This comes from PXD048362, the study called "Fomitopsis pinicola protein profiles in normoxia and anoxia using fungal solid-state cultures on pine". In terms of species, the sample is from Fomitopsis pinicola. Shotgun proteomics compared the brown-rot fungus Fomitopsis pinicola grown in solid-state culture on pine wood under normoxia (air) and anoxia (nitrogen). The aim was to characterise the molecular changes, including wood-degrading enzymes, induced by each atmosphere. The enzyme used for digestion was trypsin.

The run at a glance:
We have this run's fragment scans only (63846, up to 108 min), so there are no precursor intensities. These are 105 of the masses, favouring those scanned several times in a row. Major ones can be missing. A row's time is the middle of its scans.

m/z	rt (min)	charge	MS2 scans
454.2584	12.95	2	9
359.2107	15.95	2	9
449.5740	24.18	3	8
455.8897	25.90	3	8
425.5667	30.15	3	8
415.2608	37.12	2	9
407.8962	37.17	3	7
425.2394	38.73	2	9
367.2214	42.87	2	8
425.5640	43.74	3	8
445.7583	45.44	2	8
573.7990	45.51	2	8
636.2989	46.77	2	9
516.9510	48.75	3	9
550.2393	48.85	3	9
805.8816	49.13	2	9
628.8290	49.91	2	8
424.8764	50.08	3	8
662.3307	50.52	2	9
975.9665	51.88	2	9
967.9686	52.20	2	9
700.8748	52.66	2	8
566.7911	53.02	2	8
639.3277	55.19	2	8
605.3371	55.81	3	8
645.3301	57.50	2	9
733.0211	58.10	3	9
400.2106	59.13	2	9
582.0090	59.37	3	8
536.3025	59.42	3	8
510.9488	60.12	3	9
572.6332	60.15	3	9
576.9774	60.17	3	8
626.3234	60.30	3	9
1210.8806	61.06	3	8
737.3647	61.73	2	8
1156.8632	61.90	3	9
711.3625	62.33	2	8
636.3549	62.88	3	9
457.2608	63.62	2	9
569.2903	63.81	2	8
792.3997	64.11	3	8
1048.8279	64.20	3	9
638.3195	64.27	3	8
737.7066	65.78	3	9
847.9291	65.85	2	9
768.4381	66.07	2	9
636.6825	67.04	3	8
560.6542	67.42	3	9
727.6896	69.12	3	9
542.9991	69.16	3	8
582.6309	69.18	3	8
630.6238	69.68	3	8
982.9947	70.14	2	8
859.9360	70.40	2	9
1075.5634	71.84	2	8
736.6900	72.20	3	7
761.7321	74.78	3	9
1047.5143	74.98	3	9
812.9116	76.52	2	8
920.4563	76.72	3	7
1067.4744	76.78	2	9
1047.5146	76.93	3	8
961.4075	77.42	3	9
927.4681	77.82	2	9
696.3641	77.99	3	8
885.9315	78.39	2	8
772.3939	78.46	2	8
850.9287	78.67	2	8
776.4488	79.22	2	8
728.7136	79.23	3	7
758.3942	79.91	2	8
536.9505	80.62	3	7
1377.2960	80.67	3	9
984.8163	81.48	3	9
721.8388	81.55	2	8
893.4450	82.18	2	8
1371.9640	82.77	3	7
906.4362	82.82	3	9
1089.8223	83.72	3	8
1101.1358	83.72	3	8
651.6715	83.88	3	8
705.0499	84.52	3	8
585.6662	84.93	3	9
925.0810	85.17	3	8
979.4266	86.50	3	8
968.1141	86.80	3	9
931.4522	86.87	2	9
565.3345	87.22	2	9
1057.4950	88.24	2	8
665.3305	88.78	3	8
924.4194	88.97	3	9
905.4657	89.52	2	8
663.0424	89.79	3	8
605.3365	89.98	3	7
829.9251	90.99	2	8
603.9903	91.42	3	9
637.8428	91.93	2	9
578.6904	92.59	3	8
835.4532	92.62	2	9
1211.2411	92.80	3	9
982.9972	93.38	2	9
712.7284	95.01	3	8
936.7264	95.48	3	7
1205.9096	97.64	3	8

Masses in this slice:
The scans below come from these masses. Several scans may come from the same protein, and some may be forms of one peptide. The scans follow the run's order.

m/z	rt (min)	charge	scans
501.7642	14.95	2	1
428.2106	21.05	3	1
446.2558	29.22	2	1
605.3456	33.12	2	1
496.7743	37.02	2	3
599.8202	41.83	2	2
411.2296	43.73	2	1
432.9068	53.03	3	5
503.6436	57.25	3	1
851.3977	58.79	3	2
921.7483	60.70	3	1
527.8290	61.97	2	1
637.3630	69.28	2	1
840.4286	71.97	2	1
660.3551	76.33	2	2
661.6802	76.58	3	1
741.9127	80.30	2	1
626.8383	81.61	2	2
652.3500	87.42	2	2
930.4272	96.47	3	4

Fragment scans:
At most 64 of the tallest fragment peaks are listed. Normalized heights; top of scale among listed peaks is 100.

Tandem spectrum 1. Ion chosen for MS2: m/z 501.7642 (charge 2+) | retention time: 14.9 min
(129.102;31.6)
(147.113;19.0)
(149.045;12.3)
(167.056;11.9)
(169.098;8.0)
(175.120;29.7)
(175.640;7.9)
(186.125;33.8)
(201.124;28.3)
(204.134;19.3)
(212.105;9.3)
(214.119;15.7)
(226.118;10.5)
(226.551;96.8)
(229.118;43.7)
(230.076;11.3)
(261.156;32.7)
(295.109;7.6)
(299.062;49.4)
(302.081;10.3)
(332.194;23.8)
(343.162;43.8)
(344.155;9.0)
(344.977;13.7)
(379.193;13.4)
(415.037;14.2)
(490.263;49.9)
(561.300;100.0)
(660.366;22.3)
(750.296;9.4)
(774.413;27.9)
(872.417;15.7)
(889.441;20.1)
Peak assignments:
m/z 129.102: y1-H2O
m/z 147.113: y1
m/z 186.125: y2-H2O
m/z 201.124: a2
m/z 204.134: y2
m/z 214.119: int. NV
m/z 229.118: b2
m/z 230.076: int. DN
m/z 261.156: y3
m/z 332.194: y4
m/z 343.162: b3
m/z 379.193: y9-NH3²⁺
m/z 490.263: y6
m/z 561.300: y7
m/z 660.366: y8
m/z 774.413: y9
m/z 872.417: y10-NH3
m/z 889.441: y10
Top candidate: LDNVAGTAGGK (prob. 0.99)

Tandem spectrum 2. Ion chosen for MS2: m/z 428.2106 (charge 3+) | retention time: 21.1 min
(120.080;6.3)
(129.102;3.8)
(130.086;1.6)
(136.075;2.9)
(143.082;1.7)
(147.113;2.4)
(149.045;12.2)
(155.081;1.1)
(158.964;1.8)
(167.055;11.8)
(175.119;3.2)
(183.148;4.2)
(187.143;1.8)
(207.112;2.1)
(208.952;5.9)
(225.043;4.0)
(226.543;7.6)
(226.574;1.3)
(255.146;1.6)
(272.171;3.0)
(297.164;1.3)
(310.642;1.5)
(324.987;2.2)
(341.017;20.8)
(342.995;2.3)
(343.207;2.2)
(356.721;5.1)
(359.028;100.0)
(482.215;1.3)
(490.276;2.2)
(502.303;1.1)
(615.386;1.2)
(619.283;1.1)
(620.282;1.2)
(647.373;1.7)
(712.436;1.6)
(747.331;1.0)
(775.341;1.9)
Peak assignments:
m/z 120.080: imm(F)
m/z 136.075: imm(Y)
m/z 175.119: y1
m/z 255.146: y2-NH3
m/z 272.171: y2
m/z 343.207: y3
m/z 490.276: y4
m/z 775.341: b7-H2O
Top candidate: EAYRGSEFAPR (prob. 0.90)

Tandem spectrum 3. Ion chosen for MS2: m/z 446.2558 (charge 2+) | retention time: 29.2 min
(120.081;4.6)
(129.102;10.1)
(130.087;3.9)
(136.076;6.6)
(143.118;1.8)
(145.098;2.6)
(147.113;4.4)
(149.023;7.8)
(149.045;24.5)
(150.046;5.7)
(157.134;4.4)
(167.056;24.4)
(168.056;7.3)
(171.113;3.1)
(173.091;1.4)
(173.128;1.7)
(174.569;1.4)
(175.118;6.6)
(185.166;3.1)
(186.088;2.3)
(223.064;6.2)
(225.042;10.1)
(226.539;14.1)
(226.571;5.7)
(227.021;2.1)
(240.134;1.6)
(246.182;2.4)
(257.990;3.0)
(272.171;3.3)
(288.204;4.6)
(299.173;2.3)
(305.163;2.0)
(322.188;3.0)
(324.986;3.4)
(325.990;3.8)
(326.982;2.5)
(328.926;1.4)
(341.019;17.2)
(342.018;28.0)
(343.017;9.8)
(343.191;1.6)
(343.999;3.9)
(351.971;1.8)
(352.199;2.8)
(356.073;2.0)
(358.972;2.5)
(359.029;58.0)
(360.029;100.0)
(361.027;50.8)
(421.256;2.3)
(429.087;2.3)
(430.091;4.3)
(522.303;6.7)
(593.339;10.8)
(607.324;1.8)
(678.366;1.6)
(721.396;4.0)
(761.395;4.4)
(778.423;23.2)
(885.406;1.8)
Peak assignments:
m/z 120.081: imm(F)
m/z 143.118: a2
m/z 171.113: b2
m/z 175.118: y1
m/z 299.173: b3
m/z 305.163: y2-NH3
m/z 322.188: y2
m/z 352.199: b4-H2O
m/z 421.256: y3
m/z 522.303: y4
m/z 593.339: y5
m/z 721.396: y6
m/z 761.395: y7-NH3
m/z 778.423: y7
Top candidate: IGQATVFR (prob. 0.90)

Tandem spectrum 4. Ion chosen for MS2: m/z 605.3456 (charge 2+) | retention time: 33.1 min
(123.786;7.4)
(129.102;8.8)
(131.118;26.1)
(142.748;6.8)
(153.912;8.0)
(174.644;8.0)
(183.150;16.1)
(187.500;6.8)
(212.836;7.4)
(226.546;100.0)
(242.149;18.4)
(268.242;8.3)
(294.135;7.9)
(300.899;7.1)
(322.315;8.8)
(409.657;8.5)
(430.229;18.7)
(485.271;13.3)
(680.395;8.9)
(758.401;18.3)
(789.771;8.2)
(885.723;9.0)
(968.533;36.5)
Peak assignments:
m/z 129.102: y1-H2O
m/z 242.149: b2
m/z 430.229: y4
m/z 758.401: y7
m/z 968.533: y9
Top candidate: LQPLVTQPEGK (prob. 0.90)

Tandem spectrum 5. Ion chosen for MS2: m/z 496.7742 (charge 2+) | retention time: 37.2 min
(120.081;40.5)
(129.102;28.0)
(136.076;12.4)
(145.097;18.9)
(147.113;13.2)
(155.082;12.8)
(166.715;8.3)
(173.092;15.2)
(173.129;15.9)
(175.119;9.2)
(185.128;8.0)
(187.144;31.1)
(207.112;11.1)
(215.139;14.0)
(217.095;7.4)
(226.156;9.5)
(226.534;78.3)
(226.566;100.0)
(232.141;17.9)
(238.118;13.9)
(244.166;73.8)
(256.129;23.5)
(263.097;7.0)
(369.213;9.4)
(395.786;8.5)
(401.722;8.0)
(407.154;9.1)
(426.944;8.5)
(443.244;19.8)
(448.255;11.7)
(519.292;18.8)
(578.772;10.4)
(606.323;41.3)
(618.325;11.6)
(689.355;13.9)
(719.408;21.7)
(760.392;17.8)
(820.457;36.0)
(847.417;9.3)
Peak assignments:
m/z 120.081: imm(F)
m/z 129.102: y1-H2O
m/z 145.097: a2
m/z 147.113: y1
m/z 155.082: b2-H2O
m/z 173.092: b2
m/z 187.144: int. TL-CO
m/z 215.139: int. TL
m/z 226.156: y2-H2O
m/z 244.166: y2
m/z 256.129: b3-H2O
m/z 369.213: b4-H2O
m/z 401.722: y8-H2O²⁺
m/z 448.255: y4
m/z 519.292: y5
m/z 606.323: y6
m/z 719.408: y7
m/z 820.457: y8
Top candidate: ATTLSAGFPK (prob. 0.99)

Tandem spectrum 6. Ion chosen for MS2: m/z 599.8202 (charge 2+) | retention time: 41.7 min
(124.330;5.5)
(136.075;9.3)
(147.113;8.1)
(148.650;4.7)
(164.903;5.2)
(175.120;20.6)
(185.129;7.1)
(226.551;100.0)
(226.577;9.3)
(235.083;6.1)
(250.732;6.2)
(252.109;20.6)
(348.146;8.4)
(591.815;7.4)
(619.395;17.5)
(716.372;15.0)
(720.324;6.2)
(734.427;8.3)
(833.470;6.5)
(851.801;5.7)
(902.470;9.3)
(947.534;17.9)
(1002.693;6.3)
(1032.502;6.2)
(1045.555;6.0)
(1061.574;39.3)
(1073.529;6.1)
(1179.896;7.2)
Peak assignments:
m/z 175.120: y1
m/z 235.083: b2-NH3
m/z 252.109: b2
m/z 348.146: b3-H2O
m/z 619.395: y5
m/z 734.427: y6
m/z 947.534: y8
m/z 1061.574: y9
Top candidate: HNNVDFAIIR (prob. 0.99)

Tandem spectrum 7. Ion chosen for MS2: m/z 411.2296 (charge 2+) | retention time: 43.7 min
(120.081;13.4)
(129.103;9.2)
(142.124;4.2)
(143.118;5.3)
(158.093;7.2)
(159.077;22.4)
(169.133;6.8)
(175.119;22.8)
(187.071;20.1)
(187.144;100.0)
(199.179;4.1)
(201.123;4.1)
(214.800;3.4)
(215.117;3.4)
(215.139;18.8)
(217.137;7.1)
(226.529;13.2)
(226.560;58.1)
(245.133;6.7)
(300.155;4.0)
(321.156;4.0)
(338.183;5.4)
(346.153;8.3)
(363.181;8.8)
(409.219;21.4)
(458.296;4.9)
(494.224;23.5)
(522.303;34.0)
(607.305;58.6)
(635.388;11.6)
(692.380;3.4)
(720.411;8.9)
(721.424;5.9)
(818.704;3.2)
Peak assignments:
m/z 158.093: y1-NH3
m/z 159.077: a2
m/z 175.119: y1
m/z 187.071: b2
m/z 300.155: b3
m/z 321.156: y2-NH3
m/z 338.183: y2
m/z 409.219: y3
m/z 522.303: y4
m/z 635.388: y5
Top candidate: DALLAYR (prob. 0.85); or DALIAYR (prob. 0.15)

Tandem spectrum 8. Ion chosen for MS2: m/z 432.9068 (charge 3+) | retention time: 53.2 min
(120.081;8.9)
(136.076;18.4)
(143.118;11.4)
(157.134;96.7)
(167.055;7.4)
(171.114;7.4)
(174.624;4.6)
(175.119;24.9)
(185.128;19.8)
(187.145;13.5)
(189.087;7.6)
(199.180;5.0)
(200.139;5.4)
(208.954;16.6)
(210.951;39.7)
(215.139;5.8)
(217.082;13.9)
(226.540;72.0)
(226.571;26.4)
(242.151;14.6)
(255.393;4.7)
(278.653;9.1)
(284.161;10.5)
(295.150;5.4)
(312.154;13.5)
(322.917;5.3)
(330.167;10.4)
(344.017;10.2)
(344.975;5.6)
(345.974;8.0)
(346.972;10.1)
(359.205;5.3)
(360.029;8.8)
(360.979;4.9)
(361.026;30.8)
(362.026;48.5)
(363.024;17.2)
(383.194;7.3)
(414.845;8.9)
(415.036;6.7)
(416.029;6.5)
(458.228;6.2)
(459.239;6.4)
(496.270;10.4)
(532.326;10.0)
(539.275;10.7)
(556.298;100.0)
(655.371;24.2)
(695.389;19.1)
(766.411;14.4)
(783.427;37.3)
Peak assignments:
m/z 120.081: imm(F)
m/z 157.134: a2
m/z 175.119: y1
m/z 185.128: b2
m/z 187.145: int. TI-CO
m/z 189.087: int. DT-CO
m/z 215.139: int. TI
m/z 217.082: int. DT
m/z 242.151: int. IQ
m/z 278.653: y4²⁺
m/z 295.150: y2-NH3
m/z 312.154: int. LDT-H2O
m/z 330.167: int. LDT
m/z 383.194: b4-H2O
m/z 458.228: int. DTIQ
m/z 539.275: y4-NH3
m/z 556.298: y4
m/z 655.371: y5
m/z 783.427: y6
Top candidate: ALDTIQVPFHR (prob. 0.99)

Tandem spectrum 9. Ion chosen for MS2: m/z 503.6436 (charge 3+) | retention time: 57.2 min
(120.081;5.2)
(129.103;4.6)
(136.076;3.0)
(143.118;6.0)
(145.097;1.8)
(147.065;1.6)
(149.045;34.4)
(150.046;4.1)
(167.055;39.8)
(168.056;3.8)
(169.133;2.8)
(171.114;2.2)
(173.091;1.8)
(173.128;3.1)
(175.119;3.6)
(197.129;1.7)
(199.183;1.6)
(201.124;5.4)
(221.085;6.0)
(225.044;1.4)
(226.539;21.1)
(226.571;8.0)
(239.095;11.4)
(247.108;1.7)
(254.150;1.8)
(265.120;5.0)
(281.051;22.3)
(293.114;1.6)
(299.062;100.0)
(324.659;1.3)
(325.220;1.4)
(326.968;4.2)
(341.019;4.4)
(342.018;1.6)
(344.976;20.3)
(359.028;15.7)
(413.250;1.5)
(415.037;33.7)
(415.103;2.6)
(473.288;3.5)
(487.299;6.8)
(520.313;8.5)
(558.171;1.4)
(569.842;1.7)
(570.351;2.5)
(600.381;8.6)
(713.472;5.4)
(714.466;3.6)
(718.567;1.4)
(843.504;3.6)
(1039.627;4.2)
Peak assignments:
m/z 143.118: a2
m/z 171.114: b2
m/z 175.119: y1
m/z 254.150: b3-H2O
m/z 413.250: y7-H2O²⁺
m/z 473.288: y4
m/z 520.313: y9²⁺
m/z 569.842: y10²⁺
m/z 714.466: y6
m/z 843.504: y7
m/z 1039.627: y9
Top candidate: GLTVVPVELKGQLR (prob. 0.90)

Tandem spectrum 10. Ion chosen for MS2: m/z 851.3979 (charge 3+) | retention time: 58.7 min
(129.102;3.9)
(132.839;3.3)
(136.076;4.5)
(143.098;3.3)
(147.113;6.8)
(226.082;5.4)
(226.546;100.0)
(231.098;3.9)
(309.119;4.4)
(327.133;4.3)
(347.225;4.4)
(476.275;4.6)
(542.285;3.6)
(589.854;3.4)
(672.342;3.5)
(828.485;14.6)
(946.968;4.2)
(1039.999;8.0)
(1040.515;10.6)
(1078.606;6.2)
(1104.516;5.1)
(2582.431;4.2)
Peak assignments:
m/z 129.102: y1-H2O
m/z 136.076: imm(Y)
m/z 147.113: y1
m/z 226.082: b2-H2O
m/z 327.133: b3-H2O
m/z 347.225: y3
m/z 476.275: y4
m/z 672.342: y12²⁺
m/z 828.485: y8
m/z 946.968: y17²⁺
m/z 1039.999: y19²⁺
m/z 1104.516: y20²⁺
Top candidate: ENTEGEYSGLEHQSYPGVVESLK (prob. 0.90)

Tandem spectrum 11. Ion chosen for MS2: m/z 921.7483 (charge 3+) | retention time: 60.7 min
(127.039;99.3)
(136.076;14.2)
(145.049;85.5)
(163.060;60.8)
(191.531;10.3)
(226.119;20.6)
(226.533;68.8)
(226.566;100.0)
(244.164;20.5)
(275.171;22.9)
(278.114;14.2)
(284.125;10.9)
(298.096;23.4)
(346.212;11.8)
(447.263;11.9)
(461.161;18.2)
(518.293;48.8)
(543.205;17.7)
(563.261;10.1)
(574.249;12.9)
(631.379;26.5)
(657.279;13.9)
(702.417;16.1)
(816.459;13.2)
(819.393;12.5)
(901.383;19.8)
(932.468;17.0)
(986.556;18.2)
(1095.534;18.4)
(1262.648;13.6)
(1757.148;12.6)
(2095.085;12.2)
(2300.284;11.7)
Peak assignments:
m/z 136.076: imm(Y)
m/z 244.164: y2
m/z 298.096: b2
m/z 461.161: b3
m/z 574.249: b4
m/z 657.279: b5-H2O
m/z 819.393: y7
m/z 901.383: b7
m/z 932.468: y8
m/z 1095.534: y9
Top candidate: C[+57.0215]HYITPEPADGSDPQYIEVD[+14.0157]SMPK (prob. 0.25); or C[+57.0215]HYITPEPADGSDPQYIE[+14.0157]VDSMPK (prob. 0.15)

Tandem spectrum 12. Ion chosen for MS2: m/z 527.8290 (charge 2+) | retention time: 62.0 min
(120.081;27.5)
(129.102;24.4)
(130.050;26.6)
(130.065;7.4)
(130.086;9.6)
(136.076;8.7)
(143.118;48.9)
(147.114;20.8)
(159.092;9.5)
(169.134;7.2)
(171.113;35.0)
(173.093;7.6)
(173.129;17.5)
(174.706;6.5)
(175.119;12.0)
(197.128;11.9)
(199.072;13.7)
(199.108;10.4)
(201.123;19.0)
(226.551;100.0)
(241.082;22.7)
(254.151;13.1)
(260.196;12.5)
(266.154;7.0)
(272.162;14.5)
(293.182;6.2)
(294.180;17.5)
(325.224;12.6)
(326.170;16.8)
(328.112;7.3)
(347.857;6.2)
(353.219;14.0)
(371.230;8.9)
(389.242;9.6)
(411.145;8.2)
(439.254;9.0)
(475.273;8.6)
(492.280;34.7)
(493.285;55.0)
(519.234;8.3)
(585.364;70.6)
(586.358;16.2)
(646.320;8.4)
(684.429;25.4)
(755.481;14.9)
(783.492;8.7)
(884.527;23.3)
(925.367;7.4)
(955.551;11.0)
Compared with scan 9, the neutral mass is about 454.27 Da lighter. Recurring here: that scan's b2. Shifted by that mass, divided by the ion's charge: that scan's y6 to 260.196 (y2 here), y7 to 389.242 (y3 here), y9 to 585.364 (y5 here), y9²⁺ to 293.182 (y5²⁺ here).
Peak assignments:
m/z 129.102: y1-H2O
m/z 130.086: y1-NH3
m/z 143.118: a2
m/z 147.114: y1
m/z 171.113: b2
m/z 254.151: b3-H2O
m/z 260.196: y2
m/z 272.162: b3
m/z 293.182: y5²⁺
m/z 326.170: int. PVE
m/z 353.219: b4-H2O
m/z 371.230: b4
m/z 389.242: y3
m/z 439.254: int. PVEL
m/z 585.364: y5
m/z 684.429: y6
m/z 783.492: y7
Top candidate: GLTVVPVELK (prob. 0.99)

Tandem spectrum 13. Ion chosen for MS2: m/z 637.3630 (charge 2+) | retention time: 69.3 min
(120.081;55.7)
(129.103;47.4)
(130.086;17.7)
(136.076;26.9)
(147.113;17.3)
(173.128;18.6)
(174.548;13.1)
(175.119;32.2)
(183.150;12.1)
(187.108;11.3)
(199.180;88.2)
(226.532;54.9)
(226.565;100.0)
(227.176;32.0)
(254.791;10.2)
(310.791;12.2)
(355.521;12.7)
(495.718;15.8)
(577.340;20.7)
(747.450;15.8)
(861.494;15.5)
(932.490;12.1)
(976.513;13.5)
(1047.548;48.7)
Peak assignments:
m/z 129.103: y1-H2O
m/z 130.086: y1-NH3
m/z 147.113: y1
m/z 199.180: a2
m/z 227.176: b2
m/z 577.340: y5
m/z 747.450: y7
m/z 861.494: y8
m/z 976.513: y9
m/z 1047.548: y10
Top candidate: ILADNGLSVIMK (prob. 0.99)

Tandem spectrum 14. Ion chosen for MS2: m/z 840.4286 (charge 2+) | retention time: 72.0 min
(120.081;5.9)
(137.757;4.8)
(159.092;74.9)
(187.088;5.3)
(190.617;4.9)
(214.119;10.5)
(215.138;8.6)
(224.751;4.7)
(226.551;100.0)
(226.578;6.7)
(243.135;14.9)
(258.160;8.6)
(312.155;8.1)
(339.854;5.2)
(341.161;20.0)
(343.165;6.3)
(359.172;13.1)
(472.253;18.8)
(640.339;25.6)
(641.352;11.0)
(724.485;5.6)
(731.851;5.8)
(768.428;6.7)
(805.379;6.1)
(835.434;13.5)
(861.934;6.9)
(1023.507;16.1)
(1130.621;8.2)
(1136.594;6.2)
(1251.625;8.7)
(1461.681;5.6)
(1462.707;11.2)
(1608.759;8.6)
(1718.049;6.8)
Peak assignments:
m/z 215.138: a2
m/z 243.135: b2
m/z 312.155: b3-H2O
m/z 835.434: y7
m/z 1023.507: y9
m/z 1136.594: y10
m/z 1251.625: y11
Top candidate: IESVDLSTPLTYADR (prob. 0.90)
Looks chimeric with: ATWVGGVELFSDEYAQKPAPNGGK (3+, m/z 841.08): b3 359.172, y5 472.253, y7 640.339, y15 1608.759

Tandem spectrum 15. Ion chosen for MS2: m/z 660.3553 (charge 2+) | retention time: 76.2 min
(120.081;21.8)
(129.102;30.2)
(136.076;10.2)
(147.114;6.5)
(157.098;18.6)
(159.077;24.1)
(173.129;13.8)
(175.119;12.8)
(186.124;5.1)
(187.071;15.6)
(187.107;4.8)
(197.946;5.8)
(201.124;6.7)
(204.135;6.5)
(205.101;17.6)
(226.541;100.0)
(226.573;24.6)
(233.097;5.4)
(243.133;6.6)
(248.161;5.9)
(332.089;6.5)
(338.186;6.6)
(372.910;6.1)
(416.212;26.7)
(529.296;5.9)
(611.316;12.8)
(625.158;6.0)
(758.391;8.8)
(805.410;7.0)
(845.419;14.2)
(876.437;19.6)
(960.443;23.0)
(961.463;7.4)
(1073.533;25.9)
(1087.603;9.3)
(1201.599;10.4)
Peak assignments:
m/z 120.081: imm(F)
m/z 129.102: y1-H2O
m/z 147.114: y1
m/z 186.124: y2-H2O
m/z 187.107: y2-NH3
m/z 204.135: y2
m/z 205.101: a2
m/z 233.097: b2
m/z 416.212: y4
m/z 529.296: y5
m/z 1087.603: y10
Top candidate: TMGQFILLPDGK (prob. 0.90)
Looks chimeric with: DATSLEYKLDSFSSVYR (3+, m/z 660.99): y1 175.119, b2 187.071, y5 611.316, y7 845.419, y8 960.443, y9 1073.533

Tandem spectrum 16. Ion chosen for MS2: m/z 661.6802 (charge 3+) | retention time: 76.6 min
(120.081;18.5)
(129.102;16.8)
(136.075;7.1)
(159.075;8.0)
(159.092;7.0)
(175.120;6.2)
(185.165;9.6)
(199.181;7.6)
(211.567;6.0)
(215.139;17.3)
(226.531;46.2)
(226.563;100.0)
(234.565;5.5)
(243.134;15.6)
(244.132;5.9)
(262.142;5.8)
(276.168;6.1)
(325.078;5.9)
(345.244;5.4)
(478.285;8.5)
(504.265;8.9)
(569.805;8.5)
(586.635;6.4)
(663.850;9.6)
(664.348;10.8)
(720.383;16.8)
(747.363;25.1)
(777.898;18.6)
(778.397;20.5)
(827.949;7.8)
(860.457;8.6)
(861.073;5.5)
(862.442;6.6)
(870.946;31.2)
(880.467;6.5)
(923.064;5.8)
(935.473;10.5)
Peak assignments:
m/z 120.081: imm(F)
m/z 136.075: imm(Y)
m/z 175.120: y1
m/z 215.139: a2
m/z 243.134: b2
m/z 478.285: y3
m/z 569.805: y9²⁺
m/z 663.850: y11²⁺
m/z 664.348: y5
m/z 720.383: y12²⁺
m/z 777.898: y13²⁺
m/z 778.397: y13²⁺ 13C
m/z 862.442: y15-NH3²⁺
m/z 870.946: y15²⁺
m/z 935.473: y16²⁺
Top candidate: IESVDLSTPLTYADRFR (prob. 0.99)

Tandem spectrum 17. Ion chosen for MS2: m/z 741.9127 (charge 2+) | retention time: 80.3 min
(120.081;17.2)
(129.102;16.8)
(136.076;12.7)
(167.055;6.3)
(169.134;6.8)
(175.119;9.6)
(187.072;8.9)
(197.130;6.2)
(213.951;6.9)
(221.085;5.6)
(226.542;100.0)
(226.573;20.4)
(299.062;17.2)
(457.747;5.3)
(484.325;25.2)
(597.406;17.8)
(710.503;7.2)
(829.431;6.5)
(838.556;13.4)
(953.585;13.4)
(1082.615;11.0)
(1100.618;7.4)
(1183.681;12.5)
Peak assignments:
m/z 175.119: y1
m/z 187.072: b2
m/z 484.325: y4
m/z 597.406: y5
m/z 710.503: y6
m/z 838.556: y7
m/z 953.585: y8
m/z 1082.615: y9
m/z 1183.681: y10
Top candidate: ADLTEDQILPVLR (prob. 0.99)

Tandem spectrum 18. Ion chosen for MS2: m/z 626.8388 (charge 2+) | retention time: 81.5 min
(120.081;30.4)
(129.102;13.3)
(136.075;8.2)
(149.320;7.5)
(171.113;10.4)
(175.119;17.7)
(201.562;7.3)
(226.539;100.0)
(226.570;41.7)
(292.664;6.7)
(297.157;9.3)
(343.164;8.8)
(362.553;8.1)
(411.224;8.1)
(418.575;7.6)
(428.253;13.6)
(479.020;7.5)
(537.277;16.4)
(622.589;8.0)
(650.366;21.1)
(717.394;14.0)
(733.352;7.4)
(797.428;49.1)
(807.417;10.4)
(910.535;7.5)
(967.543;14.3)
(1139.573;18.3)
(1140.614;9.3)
Peak assignments:
m/z 120.081: imm(F)
m/z 171.113: b2
m/z 175.119: y1
m/z 343.164: b4
m/z 537.277: y4
m/z 650.366: y5
m/z 797.428: y6
m/z 967.543: y8
m/z 1139.573: y10
Top candidate: LGDGLFLNTFR (prob. 0.99)

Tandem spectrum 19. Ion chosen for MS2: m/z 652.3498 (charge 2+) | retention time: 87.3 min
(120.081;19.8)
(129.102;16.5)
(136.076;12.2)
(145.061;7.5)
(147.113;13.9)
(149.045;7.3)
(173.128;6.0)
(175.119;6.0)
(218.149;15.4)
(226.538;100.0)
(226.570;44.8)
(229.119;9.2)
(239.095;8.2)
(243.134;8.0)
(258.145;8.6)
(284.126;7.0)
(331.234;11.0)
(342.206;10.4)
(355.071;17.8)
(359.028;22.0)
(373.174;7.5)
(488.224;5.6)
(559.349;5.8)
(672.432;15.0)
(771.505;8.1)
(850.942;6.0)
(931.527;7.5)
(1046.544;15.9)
Peak assignments:
m/z 129.102: y1-H2O
m/z 145.061: b2
m/z 147.113: y1
m/z 218.149: y2
m/z 258.145: b3
m/z 331.234: y3
m/z 373.174: b4
m/z 559.349: y5
m/z 672.432: y6
m/z 771.505: y7
m/z 931.527: y8
m/z 1046.544: y9
Top candidate: SGLDC[+57.0215]VLEVIAK (prob. 0.99)

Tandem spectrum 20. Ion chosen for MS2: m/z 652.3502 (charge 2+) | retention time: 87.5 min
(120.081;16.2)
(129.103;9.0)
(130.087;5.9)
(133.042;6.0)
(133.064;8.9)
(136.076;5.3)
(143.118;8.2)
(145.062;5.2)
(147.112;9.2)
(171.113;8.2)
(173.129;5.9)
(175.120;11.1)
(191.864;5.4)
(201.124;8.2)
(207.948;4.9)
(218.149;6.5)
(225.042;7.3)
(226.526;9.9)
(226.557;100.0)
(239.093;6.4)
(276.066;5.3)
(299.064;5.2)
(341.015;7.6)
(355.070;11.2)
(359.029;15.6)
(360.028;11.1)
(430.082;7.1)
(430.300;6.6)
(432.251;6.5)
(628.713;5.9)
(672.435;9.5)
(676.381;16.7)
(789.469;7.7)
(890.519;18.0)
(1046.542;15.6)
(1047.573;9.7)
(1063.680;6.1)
Same precursor as scan 19 and at about the same time. Recurring here: scan 19's b2, y1, y2, y6 and y9.
Peak assignments:
m/z 129.103: y1-H2O
m/z 130.087: y1-NH3
m/z 133.042: imm(C(cam))
m/z 145.062: b2
m/z 147.112: y1
m/z 201.124: y2-NH3
m/z 218.149: y2
m/z 430.300: y4
m/z 672.435: y6
m/z 1046.542: y9
Top candidate: SGLDC[+57.0215]VLEVIAK (prob. 0.99)

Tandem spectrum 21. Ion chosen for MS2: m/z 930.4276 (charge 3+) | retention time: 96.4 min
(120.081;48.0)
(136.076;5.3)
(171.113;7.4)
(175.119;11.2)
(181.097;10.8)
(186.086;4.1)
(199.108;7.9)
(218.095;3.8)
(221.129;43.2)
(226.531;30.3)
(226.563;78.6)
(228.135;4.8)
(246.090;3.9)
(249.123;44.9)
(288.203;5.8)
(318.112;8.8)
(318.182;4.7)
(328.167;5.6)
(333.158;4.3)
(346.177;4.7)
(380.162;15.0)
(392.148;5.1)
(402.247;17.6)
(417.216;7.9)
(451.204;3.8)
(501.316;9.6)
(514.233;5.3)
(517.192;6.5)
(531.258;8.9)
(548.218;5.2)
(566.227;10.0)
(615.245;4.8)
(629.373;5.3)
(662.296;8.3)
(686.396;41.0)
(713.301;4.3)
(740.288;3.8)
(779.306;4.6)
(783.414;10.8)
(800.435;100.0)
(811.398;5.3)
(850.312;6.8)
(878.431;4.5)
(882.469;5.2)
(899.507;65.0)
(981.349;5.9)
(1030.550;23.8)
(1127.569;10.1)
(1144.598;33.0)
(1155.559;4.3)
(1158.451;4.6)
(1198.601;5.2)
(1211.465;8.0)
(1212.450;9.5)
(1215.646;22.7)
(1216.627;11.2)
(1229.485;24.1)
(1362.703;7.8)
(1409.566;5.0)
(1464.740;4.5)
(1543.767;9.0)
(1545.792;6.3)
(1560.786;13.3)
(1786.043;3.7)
Peak assignments: -
Top candidate: no confident match

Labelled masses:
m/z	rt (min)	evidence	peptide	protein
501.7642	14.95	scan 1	LDNVAGTAGGK	Glyoxal oxidase (S8F9F1)
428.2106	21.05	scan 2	EAYRGSEFAPR	Amidohydrolase-related domain-containing protein (S8FFQ5)
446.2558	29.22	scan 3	IGQATVFR	DUF1479-domain-containing protein (S8ERG6)
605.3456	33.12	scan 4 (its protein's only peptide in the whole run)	LQPLVTQPEGK	SRF-TF-domain-containing protein (A0A165LVZ0) (rests on one peptide)
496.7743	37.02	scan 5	ATTLSAGFPK	Isocitrate dehydrogenase [NAD] subunit 1, mitochondrial (S8EFH1)
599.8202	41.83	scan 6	HNNVDFAIIR	Isocitrate dehydrogenase [NAD] subunit 1, mitochondrial (S8EFH1)
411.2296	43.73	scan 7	DALLAYR	Amidohydrolase-related domain-containing protein (S8FFQ5)
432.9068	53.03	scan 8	ALDTIQVPFHR	Importin N-terminal domain-containing protein (S8E389)
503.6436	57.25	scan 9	GLTVVPVELKGQLR	Importin N-terminal domain-containing protein (S8E389)
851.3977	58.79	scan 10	ENTEGEYSGLEHQSYPGVVESLK	Isocitrate dehydrogenase [NAD] subunit 1, mitochondrial (S8EFH1)
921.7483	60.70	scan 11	C[+57.0215]HYITPEPADGSDPQYIEVD[+14.0157]SMPK (only a guess)	Glyoxal oxidase (S8F9F1), if the peptide is right
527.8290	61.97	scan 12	GLTVVPVELK	Importin N-terminal domain-containing protein (S8E389)
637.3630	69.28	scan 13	ILADNGLSVIMK	Amidohydrolase-related domain-containing protein (S8FFQ5)
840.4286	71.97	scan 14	IESVDLSTPLTYADR	DUF1479-domain-containing protein (S8ERG6)
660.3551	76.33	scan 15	TMGQFILLPDGK	Glyoxal oxidase (S8F9F1)
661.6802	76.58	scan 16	IESVDLSTPLTYADRFR	DUF1479-domain-containing protein (S8ERG6)
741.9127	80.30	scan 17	ADLTEDQILPVLR	Importin N-terminal domain-containing protein (S8E389)
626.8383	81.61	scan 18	LGDGLFLNTFR	Isocitrate dehydrogenase [NAD] subunit 1, mitochondrial (S8EFH1)
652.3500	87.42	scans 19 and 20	SGLDC[+57.0215]VLEVIAK	Importin N-terminal domain-containing protein (S8E389)
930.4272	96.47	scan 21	unknown	-

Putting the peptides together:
- Scans 1 and 15: 2 peptides of Glyoxal oxidase (FOMPIDRAFT_1024756, S8F9F1, Fomitopsis schrenkii). These scans cover residues 366-377 and 624-634 of its 773 residues. Scan 11 may belong here too.
- Scans 2, 7 and 13: 3 peptides of Amidohydrolase-related domain-containing protein (FOMPIDRAFT_1128965, S8FFQ5, Fomitopsis schrenkii). These scans cover residues 352-374 and 630-636 of its 900 residues.
- Scans 3, 14 and 16: 3 peptides of DUF1479-domain-containing protein (FOMPIDRAFT_1027188, S8ERG6, Fomitopsis schrenkii). These scans cover residues 157-173 and 235-242 of its 432 residues.
- Scans 5, 6, 10 and 18: 4 peptides of Isocitrate dehydrogenase [NAD] subunit 1, mitochondrial (FOMPIDRAFT_73511, S8EFH1, Fomitopsis schrenkii). These scans cover residues 19-28, 145-177 and 214-224 of its 374 residues.
- Scans 8, 9, 12, 17, 19 and 20: 5 peptides of Importin N-terminal domain-containing protein (FOMPIDRAFT_1037743, S8E389, Fomitopsis schrenkii). These scans cover residues 86-99, 165-177, 268-278 and 744-755 of its 1049 residues.